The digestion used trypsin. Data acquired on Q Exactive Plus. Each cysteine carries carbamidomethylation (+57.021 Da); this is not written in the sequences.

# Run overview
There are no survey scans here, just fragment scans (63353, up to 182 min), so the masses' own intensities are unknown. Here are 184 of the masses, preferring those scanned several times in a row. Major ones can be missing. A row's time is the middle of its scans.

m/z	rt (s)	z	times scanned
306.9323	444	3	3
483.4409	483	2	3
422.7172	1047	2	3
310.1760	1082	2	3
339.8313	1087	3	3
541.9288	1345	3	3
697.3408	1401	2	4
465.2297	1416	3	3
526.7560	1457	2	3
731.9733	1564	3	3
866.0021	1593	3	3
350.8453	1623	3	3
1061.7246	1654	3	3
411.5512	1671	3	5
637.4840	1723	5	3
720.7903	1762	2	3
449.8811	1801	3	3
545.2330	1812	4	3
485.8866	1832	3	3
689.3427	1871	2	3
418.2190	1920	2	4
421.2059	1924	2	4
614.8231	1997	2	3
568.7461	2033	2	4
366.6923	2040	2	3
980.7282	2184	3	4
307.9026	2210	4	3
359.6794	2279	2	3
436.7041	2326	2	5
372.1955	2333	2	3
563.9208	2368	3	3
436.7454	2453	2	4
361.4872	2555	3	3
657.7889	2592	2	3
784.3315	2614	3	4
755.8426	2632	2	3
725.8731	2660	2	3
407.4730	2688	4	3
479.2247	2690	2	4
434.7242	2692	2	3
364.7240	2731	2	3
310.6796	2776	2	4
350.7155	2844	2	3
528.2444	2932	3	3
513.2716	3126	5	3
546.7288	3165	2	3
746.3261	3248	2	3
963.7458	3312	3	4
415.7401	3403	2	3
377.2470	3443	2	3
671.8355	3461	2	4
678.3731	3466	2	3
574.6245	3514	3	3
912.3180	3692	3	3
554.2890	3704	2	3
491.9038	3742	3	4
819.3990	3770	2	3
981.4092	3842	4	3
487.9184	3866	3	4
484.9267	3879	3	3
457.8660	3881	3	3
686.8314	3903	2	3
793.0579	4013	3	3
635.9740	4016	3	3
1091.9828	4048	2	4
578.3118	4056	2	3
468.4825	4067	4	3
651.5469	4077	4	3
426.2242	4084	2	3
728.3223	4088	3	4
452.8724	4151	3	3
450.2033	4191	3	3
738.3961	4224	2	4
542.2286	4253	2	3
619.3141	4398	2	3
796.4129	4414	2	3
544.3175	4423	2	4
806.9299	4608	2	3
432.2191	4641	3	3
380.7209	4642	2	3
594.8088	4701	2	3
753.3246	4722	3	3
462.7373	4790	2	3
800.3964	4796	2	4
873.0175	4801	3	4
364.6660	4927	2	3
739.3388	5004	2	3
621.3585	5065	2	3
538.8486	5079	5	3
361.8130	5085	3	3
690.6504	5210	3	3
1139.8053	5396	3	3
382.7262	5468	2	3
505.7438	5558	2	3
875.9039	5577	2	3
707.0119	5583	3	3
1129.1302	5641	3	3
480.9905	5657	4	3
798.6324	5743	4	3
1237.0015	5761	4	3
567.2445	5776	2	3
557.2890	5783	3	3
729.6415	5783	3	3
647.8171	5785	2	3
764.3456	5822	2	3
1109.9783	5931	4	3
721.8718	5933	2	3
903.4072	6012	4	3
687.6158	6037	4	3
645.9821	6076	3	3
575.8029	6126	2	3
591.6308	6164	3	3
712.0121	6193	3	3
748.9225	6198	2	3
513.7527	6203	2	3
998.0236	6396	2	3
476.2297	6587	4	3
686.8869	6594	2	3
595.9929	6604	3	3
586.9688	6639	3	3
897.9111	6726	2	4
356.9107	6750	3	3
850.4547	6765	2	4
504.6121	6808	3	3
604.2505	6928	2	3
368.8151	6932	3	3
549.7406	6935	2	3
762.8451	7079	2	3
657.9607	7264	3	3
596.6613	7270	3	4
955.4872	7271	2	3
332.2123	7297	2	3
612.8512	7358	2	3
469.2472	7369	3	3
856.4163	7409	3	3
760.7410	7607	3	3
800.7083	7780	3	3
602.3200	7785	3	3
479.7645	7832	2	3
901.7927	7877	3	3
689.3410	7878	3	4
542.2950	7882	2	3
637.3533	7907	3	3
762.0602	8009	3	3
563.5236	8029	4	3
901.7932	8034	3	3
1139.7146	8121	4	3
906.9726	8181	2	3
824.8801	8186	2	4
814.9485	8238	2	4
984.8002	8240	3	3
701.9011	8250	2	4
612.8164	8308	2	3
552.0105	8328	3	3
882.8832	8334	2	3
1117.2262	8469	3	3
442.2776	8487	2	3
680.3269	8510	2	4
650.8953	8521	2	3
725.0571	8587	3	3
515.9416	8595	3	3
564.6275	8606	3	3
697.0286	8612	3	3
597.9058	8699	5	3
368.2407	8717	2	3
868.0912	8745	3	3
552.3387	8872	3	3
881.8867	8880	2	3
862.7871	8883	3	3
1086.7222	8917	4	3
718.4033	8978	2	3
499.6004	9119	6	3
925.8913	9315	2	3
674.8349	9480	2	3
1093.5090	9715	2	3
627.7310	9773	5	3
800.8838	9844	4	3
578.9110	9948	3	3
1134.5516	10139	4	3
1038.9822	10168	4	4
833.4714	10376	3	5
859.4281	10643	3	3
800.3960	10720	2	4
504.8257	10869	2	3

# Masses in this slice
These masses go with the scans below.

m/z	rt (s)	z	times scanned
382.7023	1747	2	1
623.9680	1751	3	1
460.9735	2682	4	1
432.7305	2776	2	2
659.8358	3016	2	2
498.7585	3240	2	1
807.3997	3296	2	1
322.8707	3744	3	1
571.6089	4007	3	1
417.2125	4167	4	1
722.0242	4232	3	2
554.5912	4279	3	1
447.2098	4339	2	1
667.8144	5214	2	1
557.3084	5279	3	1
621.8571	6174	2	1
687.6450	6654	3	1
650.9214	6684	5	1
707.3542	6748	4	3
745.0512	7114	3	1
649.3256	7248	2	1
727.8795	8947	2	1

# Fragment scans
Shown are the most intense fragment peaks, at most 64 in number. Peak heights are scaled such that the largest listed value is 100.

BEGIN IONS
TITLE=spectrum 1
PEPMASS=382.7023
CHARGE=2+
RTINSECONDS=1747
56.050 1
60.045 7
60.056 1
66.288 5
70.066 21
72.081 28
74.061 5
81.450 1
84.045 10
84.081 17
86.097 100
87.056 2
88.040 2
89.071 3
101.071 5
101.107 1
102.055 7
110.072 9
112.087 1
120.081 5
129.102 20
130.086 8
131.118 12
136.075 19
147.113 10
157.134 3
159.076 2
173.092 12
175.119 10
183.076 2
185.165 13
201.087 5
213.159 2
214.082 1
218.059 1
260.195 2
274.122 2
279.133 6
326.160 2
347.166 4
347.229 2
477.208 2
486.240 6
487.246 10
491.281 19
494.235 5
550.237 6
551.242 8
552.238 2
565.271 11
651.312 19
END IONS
Peak labels:
m/z 147.113: y1
m/z 260.195: y2
m/z 347.229: y3
m/z 491.281: y5
m/z 651.312: y6
m/z 326.160: y6 2+
m/z 274.122: b2
m/z 129.102: y1-H2O
m/z 130.086: y1-NH3
m/z 60.045: imm S
m/z 84.081: imm K-NH3
m/z 86.097: imm L/I
m/z 101.107: imm K
Top hit: LCGSSLK
ID confidence: fairly confident, 95%
Next best: -

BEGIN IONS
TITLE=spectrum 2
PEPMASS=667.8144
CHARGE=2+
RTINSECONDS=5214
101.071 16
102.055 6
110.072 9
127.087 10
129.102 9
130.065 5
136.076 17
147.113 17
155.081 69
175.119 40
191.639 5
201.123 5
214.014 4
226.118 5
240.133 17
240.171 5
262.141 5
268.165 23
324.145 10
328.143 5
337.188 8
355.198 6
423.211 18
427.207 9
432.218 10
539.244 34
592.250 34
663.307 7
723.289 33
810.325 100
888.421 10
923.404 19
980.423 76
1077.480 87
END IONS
Peak labels:
m/z 175.119: y1
m/z 432.218: y4
m/z 592.250: y5
m/z 723.289: y6
m/z 810.325: y7
m/z 923.404: y8
m/z 980.423: y9
m/z 1077.480: y10
m/z 539.244: y10 2+
m/z 355.198: b4
m/z 240.133: b3-H2O
m/z 337.188: b4-H2O
m/z 127.087: internal PG-CO
m/z 155.081: internal PG
m/z 201.123: internal SL
m/z 268.165: internal LPG
Top hit: GSLPGLSMCAADR
ID confidence: confident, 99%
Next best: -

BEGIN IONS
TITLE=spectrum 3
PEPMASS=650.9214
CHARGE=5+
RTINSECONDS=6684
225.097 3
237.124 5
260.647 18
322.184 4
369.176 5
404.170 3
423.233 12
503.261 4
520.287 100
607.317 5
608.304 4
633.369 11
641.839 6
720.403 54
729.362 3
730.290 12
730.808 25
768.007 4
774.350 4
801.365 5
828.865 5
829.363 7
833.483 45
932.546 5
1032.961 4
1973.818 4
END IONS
Peak labels:
m/z 322.184: y2
m/z 423.233: y3
m/z 520.287: y4
m/z 260.647: y4 2+
m/z 633.369: y5
m/z 720.403: y6
m/z 833.483: y7
m/z 932.546: y8
m/z 404.170: b3
m/z 730.290: b6
m/z 730.808: b12 2+
m/z 828.865: b14 2+
m/z 503.261: y4-NH3
m/z 225.097: internal SH
m/z 829.363: b14 2+ isotope
Top hit: SCRPNDEACVRDPVHTVSHTVISLPTFR
ID confidence: fairly confident, 90%
Next best: -

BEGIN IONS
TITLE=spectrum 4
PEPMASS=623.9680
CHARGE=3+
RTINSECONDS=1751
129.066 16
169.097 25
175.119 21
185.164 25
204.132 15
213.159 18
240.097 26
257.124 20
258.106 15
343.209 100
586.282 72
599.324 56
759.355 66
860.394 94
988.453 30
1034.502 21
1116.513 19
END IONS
Peak labels:
m/z 175.119: y1
m/z 343.209: y3
m/z 599.324: y5
m/z 759.355: y6
m/z 860.394: y7
m/z 988.453: y8
m/z 1116.513: y9
m/z 586.282: b5
m/z 169.097: internal PA
m/z 240.097: internal EQ-H2O
m/z 257.124: internal QQ
m/z 258.106: internal EQ
Top hit: VTEQQPAQQTCQQPAR
ID confidence: confident, 99%
Next best: -

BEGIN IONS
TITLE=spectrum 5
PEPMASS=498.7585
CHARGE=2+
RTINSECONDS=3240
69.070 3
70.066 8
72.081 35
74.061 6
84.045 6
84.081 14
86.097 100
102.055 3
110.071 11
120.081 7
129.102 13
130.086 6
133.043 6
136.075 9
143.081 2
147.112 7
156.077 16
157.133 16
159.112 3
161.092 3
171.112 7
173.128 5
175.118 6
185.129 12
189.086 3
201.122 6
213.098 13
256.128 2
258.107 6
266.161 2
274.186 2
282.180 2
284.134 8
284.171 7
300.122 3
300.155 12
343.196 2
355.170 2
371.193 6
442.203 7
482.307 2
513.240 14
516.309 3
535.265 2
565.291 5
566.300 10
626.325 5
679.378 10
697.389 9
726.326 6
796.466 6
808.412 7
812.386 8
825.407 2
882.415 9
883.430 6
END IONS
Peak labels:
m/z 156.077: y1
m/z 213.098: y2
m/z 284.134: y3
m/z 355.170: y4
m/z 442.203: y5
m/z 513.240: y6
m/z 626.325: y7
m/z 812.386: y9
m/z 883.430: y10
m/z 185.129: b2
m/z 300.155: b3
m/z 371.193: b4
m/z 157.133: a2
m/z 343.196: a4
m/z 143.081: internal AA
m/z 258.107: internal ADA
m/z 86.097: imm L/I
m/z 110.071: imm H
Top hit: IADALASAAGH
ID confidence: confident, 99%
Next best: -

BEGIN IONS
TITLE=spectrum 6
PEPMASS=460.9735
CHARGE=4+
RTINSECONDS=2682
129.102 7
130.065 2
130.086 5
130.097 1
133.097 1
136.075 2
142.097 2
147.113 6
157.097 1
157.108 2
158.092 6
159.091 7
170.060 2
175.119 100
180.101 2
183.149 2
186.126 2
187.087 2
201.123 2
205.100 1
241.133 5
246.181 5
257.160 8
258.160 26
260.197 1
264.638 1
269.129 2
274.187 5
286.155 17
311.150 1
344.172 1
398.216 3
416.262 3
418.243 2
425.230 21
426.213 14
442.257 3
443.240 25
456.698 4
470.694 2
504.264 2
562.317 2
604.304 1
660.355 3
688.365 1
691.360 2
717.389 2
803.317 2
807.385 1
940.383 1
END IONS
Peak labels:
m/z 147.113: y1
m/z 246.181: y2
m/z 562.317: y5
m/z 691.360: y6
m/z 803.317: b6
m/z 940.383: b7
m/z 470.694: b7 2+
m/z 129.102: y1-H2O
m/z 130.086: y1-NH3
Top hit: DRFHSCHPLETTNVK
ID confidence: fairly confident, 90%
Next best: -

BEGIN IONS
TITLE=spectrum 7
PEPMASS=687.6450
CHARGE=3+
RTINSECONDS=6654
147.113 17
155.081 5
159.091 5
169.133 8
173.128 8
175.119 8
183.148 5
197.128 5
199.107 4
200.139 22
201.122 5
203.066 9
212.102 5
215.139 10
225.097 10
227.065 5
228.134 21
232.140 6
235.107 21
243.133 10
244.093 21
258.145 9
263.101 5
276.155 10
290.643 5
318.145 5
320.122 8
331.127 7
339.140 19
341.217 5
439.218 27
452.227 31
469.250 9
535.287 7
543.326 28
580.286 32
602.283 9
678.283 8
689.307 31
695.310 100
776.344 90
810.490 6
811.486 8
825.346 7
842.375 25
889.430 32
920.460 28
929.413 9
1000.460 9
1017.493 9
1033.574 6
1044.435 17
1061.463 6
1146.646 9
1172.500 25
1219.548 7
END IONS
Peak labels:
m/z 147.113: y1
m/z 276.155: y2
m/z 439.218: y3
m/z 602.283: y4
m/z 689.307: y5
m/z 776.344: y6
m/z 889.430: y7
m/z 1017.493: y8
m/z 1219.548: y10
m/z 225.097: b2
m/z 339.140: b3
m/z 452.227: b4
m/z 580.286: b5
m/z 290.643: b5 2+
m/z 695.310: b6
m/z 842.375: b7
m/z 929.413: b8
m/z 1044.435: b9
m/z 1172.500: b10
m/z 258.145: y2-H2O
m/z 1000.460: y8-NH3
m/z 678.283: b6-NH3
m/z 825.346: b7-NH3
m/z 173.128: internal LS-CO
m/z 200.139: internal NL-CO
m/z 201.122: internal LS
m/z 203.066: internal SD
m/z 228.134: internal NL
m/z 235.107: internal FS
m/z 244.093: internal QD
m/z 263.101: internal DF
m/z 331.127: internal SDQ
Top hit: HSNLQDFSDQLSSYYEK
ID confidence: confident, 99%
Next best: -

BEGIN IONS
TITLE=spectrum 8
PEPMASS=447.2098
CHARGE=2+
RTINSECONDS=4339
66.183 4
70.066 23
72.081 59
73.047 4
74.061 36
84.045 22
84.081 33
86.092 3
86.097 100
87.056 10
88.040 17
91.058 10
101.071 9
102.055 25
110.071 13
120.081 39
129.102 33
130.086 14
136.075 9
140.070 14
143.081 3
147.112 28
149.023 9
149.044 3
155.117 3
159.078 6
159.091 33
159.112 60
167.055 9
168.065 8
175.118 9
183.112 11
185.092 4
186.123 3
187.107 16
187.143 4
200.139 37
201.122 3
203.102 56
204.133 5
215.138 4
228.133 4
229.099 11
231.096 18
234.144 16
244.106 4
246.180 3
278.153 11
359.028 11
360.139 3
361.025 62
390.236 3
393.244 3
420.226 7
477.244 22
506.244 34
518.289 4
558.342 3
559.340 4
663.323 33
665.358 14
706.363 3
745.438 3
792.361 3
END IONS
Peak labels:
m/z 147.112: y1
m/z 234.144: y2
m/z 420.226: y3
m/z 477.244: y4
m/z 663.323: y5
m/z 792.361: y6
m/z 231.096: b2
m/z 129.102: y1-H2O
m/z 130.086: y1-NH3
m/z 74.061: a1
m/z 203.102: a2
m/z 84.045: imm E-H2O
m/z 84.081: imm K-NH3
m/z 102.055: imm E
m/z 159.091: imm W
Top hit: TEWGWSK
ID confidence: confident, 99%
Next best: -

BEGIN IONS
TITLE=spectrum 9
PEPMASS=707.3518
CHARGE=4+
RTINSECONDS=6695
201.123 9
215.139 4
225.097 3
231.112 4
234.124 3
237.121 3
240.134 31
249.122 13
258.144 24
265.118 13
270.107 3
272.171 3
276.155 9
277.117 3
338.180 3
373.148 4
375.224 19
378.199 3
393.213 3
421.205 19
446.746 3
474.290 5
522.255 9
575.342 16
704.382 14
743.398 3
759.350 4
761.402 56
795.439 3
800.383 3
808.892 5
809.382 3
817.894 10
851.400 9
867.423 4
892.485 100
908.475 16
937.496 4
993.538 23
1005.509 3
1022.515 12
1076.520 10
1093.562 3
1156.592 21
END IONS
Peak labels:
m/z 276.155: y2
m/z 375.224: y3
m/z 474.290: y4
m/z 575.342: y5
m/z 704.382: y6
m/z 761.402: y7
m/z 908.475: y8
m/z 1022.515: y9
m/z 1093.562: y10
m/z 277.117: b2
m/z 817.894: b14 2+
m/z 867.423: b15 2+
m/z 258.144: y2-H2O
m/z 743.398: y7-H2O
m/z 1076.520: y10-NH3
m/z 373.148: b3-H2O
m/z 759.350: b13-H2O 2+
m/z 808.892: b14-H2O 2+
m/z 809.382: b14-NH3 2+
m/z 249.122: a2
m/z 201.123: internal VT
Top hit: EFNSDKEGHKYVTVVANFGETVVEK
ID confidence: fairly confident, 90%
Next best: -

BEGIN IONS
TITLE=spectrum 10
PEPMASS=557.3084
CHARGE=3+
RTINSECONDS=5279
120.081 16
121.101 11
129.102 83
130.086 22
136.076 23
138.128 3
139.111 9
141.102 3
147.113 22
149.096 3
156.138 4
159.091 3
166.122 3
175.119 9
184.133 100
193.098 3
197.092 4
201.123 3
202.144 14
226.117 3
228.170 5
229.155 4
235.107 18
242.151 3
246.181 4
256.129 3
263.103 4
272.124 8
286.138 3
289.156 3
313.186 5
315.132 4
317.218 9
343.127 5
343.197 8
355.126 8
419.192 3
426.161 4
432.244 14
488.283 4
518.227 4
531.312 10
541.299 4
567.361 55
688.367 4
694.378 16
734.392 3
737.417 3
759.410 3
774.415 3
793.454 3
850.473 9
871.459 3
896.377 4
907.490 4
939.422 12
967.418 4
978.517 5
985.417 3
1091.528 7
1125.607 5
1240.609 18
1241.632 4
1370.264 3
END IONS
Peak labels: no ion series assigned
Top hit: not identified

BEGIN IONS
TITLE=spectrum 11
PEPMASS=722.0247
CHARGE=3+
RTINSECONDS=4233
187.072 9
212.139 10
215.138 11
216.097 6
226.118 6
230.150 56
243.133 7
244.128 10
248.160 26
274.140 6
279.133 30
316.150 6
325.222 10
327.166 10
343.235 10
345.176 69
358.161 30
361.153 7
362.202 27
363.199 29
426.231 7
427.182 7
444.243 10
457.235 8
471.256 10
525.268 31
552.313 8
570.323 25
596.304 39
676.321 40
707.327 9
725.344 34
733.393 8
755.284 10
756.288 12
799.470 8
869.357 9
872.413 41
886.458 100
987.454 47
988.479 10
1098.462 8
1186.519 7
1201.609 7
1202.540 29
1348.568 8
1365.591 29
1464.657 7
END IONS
Peak labels:
m/z 248.160: y2
m/z 362.202: y3
m/z 525.268: y4
m/z 596.304: y5
m/z 725.344: y6
m/z 872.413: y7
m/z 987.454: y8
m/z 1202.540: y10
m/z 1365.591: y11
m/z 1464.657: y12
m/z 230.150: b2
m/z 343.235: b3
m/z 799.470: b7
m/z 345.176: y3-NH3
m/z 707.327: y6-H2O
m/z 1098.462: y9-NH3
m/z 1348.568: y11-NH3
m/z 212.139: b2-H2O
m/z 325.222: b3-H2O
m/z 216.097: internal SQ
m/z 244.128: internal DK
m/z 471.256: internal KLND
Top hit: TKLNDKVYSQDFEAYNTK
ID confidence: confident, 99%
Next best: -

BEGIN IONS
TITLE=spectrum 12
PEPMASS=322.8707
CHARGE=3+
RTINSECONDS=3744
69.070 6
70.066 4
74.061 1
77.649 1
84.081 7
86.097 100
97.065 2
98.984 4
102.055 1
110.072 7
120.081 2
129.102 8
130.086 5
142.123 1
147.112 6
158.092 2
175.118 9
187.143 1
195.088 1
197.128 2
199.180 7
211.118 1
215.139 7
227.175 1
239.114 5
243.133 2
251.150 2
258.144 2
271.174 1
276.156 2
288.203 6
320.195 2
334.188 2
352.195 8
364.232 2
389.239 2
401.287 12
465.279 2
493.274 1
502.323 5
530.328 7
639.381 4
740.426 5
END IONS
Peak labels:
m/z 147.112: y1
m/z 74.061: y1 2+
m/z 276.156: y2
m/z 389.239: y3
m/z 502.323: y4
m/z 639.381: y5
m/z 320.195: y5 2+
m/z 740.426: y6
m/z 227.175: b2
m/z 465.279: b4
m/z 129.102: y1-H2O
m/z 130.086: y1-NH3
m/z 258.144: y2-H2O
m/z 199.180: a2
m/z 187.143: internal IT-CO
m/z 197.128: internal IT-H2O
m/z 211.118: internal TH-CO
m/z 215.139: internal IT
m/z 239.114: internal TH
m/z 243.133: internal LE
m/z 251.150: internal HL
m/z 334.188: internal ITH-H2O
m/z 352.195: internal ITH
m/z 364.232: internal HLL
m/z 493.274: internal HLLE
m/z 84.081: imm K-NH3
m/z 86.097: imm L/I
m/z 102.055: imm E
m/z 110.072: imm H
Top hit: IITHLLEK
ID confidence: confident, 99%
Next best: -

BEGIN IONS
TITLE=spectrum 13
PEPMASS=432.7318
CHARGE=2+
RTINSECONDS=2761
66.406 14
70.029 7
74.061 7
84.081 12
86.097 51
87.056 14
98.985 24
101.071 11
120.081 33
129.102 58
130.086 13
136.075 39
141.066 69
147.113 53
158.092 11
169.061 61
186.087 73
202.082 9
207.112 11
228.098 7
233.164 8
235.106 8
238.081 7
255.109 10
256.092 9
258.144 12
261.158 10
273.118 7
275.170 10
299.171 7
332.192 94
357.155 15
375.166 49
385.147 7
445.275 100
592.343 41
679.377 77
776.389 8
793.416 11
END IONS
Peak labels:
m/z 147.113: y1
m/z 275.170: y2
m/z 332.192: y3
m/z 445.275: y4
m/z 592.343: y5
m/z 679.377: y6
m/z 793.416: y7
m/z 186.087: b2
m/z 273.118: b3
m/z 129.102: y1-H2O
m/z 130.086: y1-NH3
m/z 258.144: y2-NH3
m/z 776.389: y7-NH3
m/z 169.061: b2-NH3
m/z 255.109: b3-H2O
m/z 256.092: b3-NH3
m/z 158.092: a2
m/z 202.082: internal NS
m/z 207.112: internal SF-CO
m/z 233.164: internal FL-CO
m/z 235.106: internal SF
m/z 261.158: internal FL
m/z 299.171: internal LGQ
m/z 84.081: imm K-NH3
m/z 86.097: imm L/I
m/z 87.056: imm N
m/z 101.071: imm Q
m/z 120.081: imm F
Top hit: ANSFLGQK
ID confidence: confident, 99%
Next best: -

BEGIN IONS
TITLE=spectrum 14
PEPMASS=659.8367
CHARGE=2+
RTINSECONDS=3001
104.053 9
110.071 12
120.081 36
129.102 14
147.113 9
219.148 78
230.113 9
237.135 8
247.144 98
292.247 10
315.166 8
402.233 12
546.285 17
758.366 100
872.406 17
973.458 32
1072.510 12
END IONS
Peak labels:
m/z 147.113: y1
m/z 402.233: y4
m/z 546.285: y6
m/z 758.366: y8
m/z 872.406: y9
m/z 973.458: y10
m/z 1072.510: y11
m/z 247.144: b2
m/z 129.102: y1-H2O
m/z 219.148: a2
m/z 315.166: internal VTN
m/z 120.081: imm F
Top hit: VFVTNPDGSPASK
ID confidence: confident, 99%
Next best: -

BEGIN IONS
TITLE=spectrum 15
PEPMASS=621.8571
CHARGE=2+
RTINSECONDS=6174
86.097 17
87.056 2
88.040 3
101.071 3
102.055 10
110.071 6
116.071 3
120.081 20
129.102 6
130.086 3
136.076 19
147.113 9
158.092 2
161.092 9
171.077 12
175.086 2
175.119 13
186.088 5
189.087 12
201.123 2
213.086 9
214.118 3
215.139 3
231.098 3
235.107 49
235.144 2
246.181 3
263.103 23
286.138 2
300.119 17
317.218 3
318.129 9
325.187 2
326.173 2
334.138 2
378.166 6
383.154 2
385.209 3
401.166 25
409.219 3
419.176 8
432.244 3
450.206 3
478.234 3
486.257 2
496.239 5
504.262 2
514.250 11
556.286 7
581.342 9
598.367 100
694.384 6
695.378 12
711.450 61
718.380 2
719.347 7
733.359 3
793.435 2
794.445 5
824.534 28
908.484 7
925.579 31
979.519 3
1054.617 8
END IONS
Peak labels:
m/z 175.119: y1
m/z 598.367: y5
m/z 711.450: y6
m/z 824.534: y7
m/z 925.579: y8
m/z 1054.617: y9
m/z 189.087: b2
m/z 318.129: b3
m/z 419.176: b4
m/z 158.092: y1-NH3
m/z 581.342: y5-NH3
m/z 171.077: b2-H2O
m/z 300.119: b3-H2O
m/z 401.166: b4-H2O
m/z 514.250: b5-H2O
m/z 161.092: a2
m/z 213.086: internal ET-H2O
m/z 214.118: internal NV
m/z 215.139: internal TI
m/z 231.098: internal ET
m/z 325.187: internal PLN
m/z 86.097: imm L/I
m/z 87.056: imm N
m/z 102.055: imm E
Top hit: TSETIIPLNVR
ID confidence: confident, 99%
Next best: -
Probably mixed in: AYRDNLEANYQNADQYFYAR (4+, m/z 622.03): b2 235.107, y3 409.219, y4 556.286, y5 719.347, b6 733.359

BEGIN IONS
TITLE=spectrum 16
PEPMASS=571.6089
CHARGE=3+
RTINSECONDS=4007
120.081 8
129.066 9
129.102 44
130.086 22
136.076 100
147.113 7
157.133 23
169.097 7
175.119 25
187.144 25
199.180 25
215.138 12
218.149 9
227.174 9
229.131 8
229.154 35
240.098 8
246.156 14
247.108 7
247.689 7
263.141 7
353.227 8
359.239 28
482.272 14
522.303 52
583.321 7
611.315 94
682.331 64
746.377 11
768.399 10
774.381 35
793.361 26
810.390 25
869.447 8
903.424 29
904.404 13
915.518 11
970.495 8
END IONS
Peak labels:
m/z 175.119: y1
m/z 246.156: y2
m/z 359.239: y3
m/z 522.303: y4
m/z 682.331: y5
m/z 810.390: y6
m/z 353.227: b3
m/z 482.272: b4
m/z 611.315: b5
m/z 774.381: b6
m/z 903.424: b7
m/z 229.131: y2-NH3
m/z 793.361: y6-NH3
m/z 583.321: a5
m/z 136.076: imm Y
Top hit: RPVEEYEQCYLAR
ID confidence: confident, 99%
Next best: -

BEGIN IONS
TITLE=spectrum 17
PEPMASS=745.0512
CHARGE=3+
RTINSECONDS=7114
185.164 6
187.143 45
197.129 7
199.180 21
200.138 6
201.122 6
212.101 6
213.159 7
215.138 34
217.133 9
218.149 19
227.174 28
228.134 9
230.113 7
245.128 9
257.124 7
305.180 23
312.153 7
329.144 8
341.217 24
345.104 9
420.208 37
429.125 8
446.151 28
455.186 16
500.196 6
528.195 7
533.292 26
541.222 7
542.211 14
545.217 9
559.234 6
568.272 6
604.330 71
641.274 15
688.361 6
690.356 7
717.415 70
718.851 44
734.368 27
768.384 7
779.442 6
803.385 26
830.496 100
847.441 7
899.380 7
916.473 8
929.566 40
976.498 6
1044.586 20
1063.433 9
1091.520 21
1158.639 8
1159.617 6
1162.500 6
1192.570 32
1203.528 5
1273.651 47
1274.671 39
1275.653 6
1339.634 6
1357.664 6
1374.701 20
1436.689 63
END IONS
Peak labels:
m/z 734.368: y6
m/z 976.498: y8
m/z 1091.520: y9
m/z 1192.570: y10
m/z 1339.634: y11
m/z 1436.689: y12
m/z 718.851: y12 2+
m/z 768.384: y13 2+
m/z 230.113: b3
m/z 212.101: b3-H2O
m/z 455.186: b5-NH3
m/z 568.272: b6-NH3
m/z 779.442: b8-H2O
m/z 341.217: internal NLI
Top hit: AGTQNLIVPFTDEISQDKEK
ID confidence: fairly confident, 90%
Next best: -

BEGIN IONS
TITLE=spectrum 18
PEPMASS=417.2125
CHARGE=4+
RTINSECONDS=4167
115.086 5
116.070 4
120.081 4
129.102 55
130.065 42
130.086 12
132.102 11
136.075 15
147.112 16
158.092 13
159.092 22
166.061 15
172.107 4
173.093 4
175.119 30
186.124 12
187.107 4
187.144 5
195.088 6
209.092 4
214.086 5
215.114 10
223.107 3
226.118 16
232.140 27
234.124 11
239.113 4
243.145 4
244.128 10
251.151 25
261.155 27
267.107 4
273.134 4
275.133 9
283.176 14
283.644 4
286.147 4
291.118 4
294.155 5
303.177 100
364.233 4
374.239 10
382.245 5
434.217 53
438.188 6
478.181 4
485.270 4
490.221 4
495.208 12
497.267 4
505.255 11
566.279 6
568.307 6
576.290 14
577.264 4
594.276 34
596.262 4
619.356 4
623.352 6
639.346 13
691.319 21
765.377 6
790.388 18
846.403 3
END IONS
Peak labels:
m/z 175.119: y1
m/z 232.140: y2
m/z 303.177: y3
m/z 434.217: y4
m/z 505.255: y5
m/z 576.290: y6
m/z 790.388: y8
m/z 438.188: b3
m/z 495.208: b4
m/z 594.276: b5
m/z 158.092: y1-NH3
m/z 215.114: y2-NH3
m/z 286.147: y3-NH3
m/z 478.181: b4-NH3
m/z 273.134: a2
m/z 566.279: a5
m/z 186.124: internal GK
m/z 195.088: internal HG
m/z 283.176: internal PGK
m/z 294.155: internal HGV
m/z 382.245: internal VPGK
m/z 497.267: internal PGKVD
m/z 568.307: internal PGKVDA
m/z 159.092: imm W
Top hit: NWHGVPGKVDAAMAGR
ID confidence: confident, 99%
Next best: -

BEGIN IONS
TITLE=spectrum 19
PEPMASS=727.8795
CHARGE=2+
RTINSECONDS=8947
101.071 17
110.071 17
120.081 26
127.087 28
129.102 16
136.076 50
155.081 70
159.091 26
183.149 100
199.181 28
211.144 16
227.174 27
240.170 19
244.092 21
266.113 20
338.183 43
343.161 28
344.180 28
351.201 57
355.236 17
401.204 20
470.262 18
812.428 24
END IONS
Peak labels:
m/z 344.180: y3
m/z 401.204: y4
m/z 227.174: b2
m/z 355.236: b3
m/z 470.262: b4
m/z 812.428: b7
m/z 199.181: a2
m/z 343.161: internal QDV
m/z 101.071: imm Q
m/z 159.091: imm W
Top hit: LIQDVWGIEGPID
ID confidence: confident, 99%
Next best: -

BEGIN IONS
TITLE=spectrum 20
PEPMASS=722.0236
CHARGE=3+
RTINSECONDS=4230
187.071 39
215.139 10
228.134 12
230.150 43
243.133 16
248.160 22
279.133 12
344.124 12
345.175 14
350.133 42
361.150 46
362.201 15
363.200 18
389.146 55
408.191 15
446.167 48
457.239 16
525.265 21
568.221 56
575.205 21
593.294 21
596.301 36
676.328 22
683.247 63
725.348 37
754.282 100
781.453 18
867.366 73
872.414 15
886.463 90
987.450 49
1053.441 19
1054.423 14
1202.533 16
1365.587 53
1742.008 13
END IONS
Same precursor as scan 11 and at about the same time. Recurring here: that scan's y3, y4, y5, y6, y7, y8, y10 and y11.
Peak labels:
m/z 248.160: y2
m/z 362.201: y3
m/z 525.265: y4
m/z 596.301: y5
m/z 725.348: y6
m/z 872.414: y7
m/z 987.450: y8
m/z 1202.533: y10
m/z 1365.587: y11
m/z 230.150: b2
m/z 345.175: y3-NH3
m/z 781.453: b7-H2O
m/z 457.239: internal NDKV
Top hit: TKLNDKVYSQDFEAYNTK
ID confidence: confident, 99%
Next best: -

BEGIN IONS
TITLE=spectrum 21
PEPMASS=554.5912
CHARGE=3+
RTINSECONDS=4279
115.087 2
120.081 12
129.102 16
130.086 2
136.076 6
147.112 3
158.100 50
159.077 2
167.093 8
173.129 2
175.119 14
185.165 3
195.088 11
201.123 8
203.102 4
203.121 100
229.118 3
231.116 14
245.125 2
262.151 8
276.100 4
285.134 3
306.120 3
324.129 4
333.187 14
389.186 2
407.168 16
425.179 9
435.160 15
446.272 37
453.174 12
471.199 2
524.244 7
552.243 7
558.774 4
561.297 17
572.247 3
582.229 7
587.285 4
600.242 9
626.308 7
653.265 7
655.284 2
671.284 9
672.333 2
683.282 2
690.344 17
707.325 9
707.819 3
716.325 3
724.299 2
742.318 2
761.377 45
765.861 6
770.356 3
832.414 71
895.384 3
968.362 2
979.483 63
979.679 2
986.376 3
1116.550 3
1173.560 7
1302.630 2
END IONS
Peak labels:
m/z 175.119: y1
m/z 262.151: y2
m/z 333.187: y3
m/z 446.272: y4
m/z 561.297: y5
m/z 690.344: y6
m/z 761.377: y7
m/z 832.414: y8
m/z 979.483: y9
m/z 1116.550: y10
m/z 558.774: y10 2+
m/z 1173.560: y11
m/z 587.285: y11 2+
m/z 716.325: y13 2+
m/z 765.861: y14 2+
m/z 231.116: b2
m/z 683.282: b6
m/z 245.125: y2-NH3
m/z 672.333: y6-H2O
m/z 707.325: y13-H2O 2+
m/z 707.819: y13-NH3 2+
m/z 203.121: a2
m/z 655.284: a6
m/z 159.077: internal AS
m/z 167.093: internal GH-CO
m/z 195.088: internal GH
m/z 201.123: internal VE-CO
m/z 229.118: internal VE
m/z 285.134: internal HF
m/z 306.120: internal EGH-H2O
m/z 324.129: internal EGH
m/z 453.174: internal EEGH
m/z 471.199: internal EGHF
m/z 120.081: imm F
Top hit: MVEEGHFAAEDIASR
ID confidence: confident, 99%
Next best: -

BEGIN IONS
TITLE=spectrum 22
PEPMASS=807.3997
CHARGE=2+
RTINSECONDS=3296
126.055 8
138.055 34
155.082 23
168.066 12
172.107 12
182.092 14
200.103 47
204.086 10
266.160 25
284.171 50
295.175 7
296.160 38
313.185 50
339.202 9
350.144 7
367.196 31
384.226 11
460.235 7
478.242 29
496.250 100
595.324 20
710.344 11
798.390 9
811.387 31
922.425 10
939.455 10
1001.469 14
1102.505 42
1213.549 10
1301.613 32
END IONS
Peak labels:
m/z 284.171: y2
m/z 496.250: y4
m/z 595.324: y5
m/z 710.344: y6
m/z 811.387: y7
m/z 939.455: y8
m/z 1102.505: y9
m/z 1301.613: y11
m/z 200.103: b2
m/z 313.185: b3
m/z 384.226: b4
m/z 266.160: y2-H2O
m/z 478.242: y4-H2O
m/z 922.425: y8-NH3
m/z 1213.549: y10-NH3
m/z 182.092: b2-H2O
m/z 295.175: b3-H2O
m/z 296.160: b3-NH3
m/z 367.196: b4-NH3
m/z 1001.469: b9-H2O
m/z 172.107: a2
m/z 798.390: precursor-H2O 2+
m/z 350.144: internal PDH
Top hit: QALAQYQTDVPDHK
ID confidence: confident, 99%
Next best: -

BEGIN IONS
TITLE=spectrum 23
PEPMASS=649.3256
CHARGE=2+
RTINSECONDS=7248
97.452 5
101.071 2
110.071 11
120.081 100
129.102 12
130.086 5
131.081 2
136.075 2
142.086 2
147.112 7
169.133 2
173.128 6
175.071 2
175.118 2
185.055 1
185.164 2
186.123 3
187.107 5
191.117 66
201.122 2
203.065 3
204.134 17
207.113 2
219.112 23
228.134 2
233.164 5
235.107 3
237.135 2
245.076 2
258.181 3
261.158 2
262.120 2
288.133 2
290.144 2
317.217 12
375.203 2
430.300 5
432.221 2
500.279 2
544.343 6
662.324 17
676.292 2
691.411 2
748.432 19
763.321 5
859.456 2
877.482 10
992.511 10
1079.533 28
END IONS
Peak labels:
m/z 147.112: y1
m/z 204.134: y2
m/z 317.217: y3
m/z 430.300: y4
m/z 544.343: y5
m/z 691.411: y6
m/z 748.432: y7
m/z 877.482: y8
m/z 1079.533: y10
m/z 219.112: b2
m/z 129.102: y1-H2O
m/z 130.086: y1-NH3
m/z 186.123: y2-H2O
m/z 187.107: y2-NH3
m/z 859.456: y8-H2O
m/z 288.133: b3-H2O
m/z 191.117: a2
m/z 175.071: internal SD-CO
m/z 185.055: internal SD-H2O
m/z 203.065: internal SD
m/z 207.113: internal FS-CO
m/z 228.134: internal NL
m/z 235.107: internal FS
m/z 245.076: internal DE
m/z 262.120: internal FN
m/z 375.203: internal FNL
m/z 432.221: internal GFNL
m/z 120.081: imm F
Top hit: AFSDEGFNLLGK
ID confidence: confident, 99%
Next best: -

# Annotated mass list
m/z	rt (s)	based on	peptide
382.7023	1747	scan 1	LCGSSLK
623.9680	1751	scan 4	VTEQQPAQQTCQQPAR
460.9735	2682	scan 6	DRFHSCHPLETTNVK
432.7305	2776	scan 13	ANSFLGQK
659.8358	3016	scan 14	VFVTNPDGSPASK
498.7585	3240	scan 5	IADALASAAGH
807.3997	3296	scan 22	QALAQYQTDVPDHK
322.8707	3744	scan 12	IITHLLEK
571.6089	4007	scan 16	RPVEEYEQCYLAR
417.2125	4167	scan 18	NWHGVPGKVDAAMAGR
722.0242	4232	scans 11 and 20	TKLNDKVYSQDFEAYNTK
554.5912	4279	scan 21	MVEEGHFAAEDIASR
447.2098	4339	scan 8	TEWGWSK
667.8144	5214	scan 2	GSLPGLSMCAADR
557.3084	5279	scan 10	unassigned
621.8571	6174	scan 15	TSETIIPLNVR
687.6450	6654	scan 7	HSNLQDFSDQLSSYYEK
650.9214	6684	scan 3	SCRPNDEACVRDPVHTVSHTVISLPTFR
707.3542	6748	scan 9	EFNSDKEGHKYVTVVANFGETVVEK
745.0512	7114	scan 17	AGTQNLIVPFTDEISQDKEK
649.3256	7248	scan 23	AFSDEGFNLLGK
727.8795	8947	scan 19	LIQDVWGIEGPID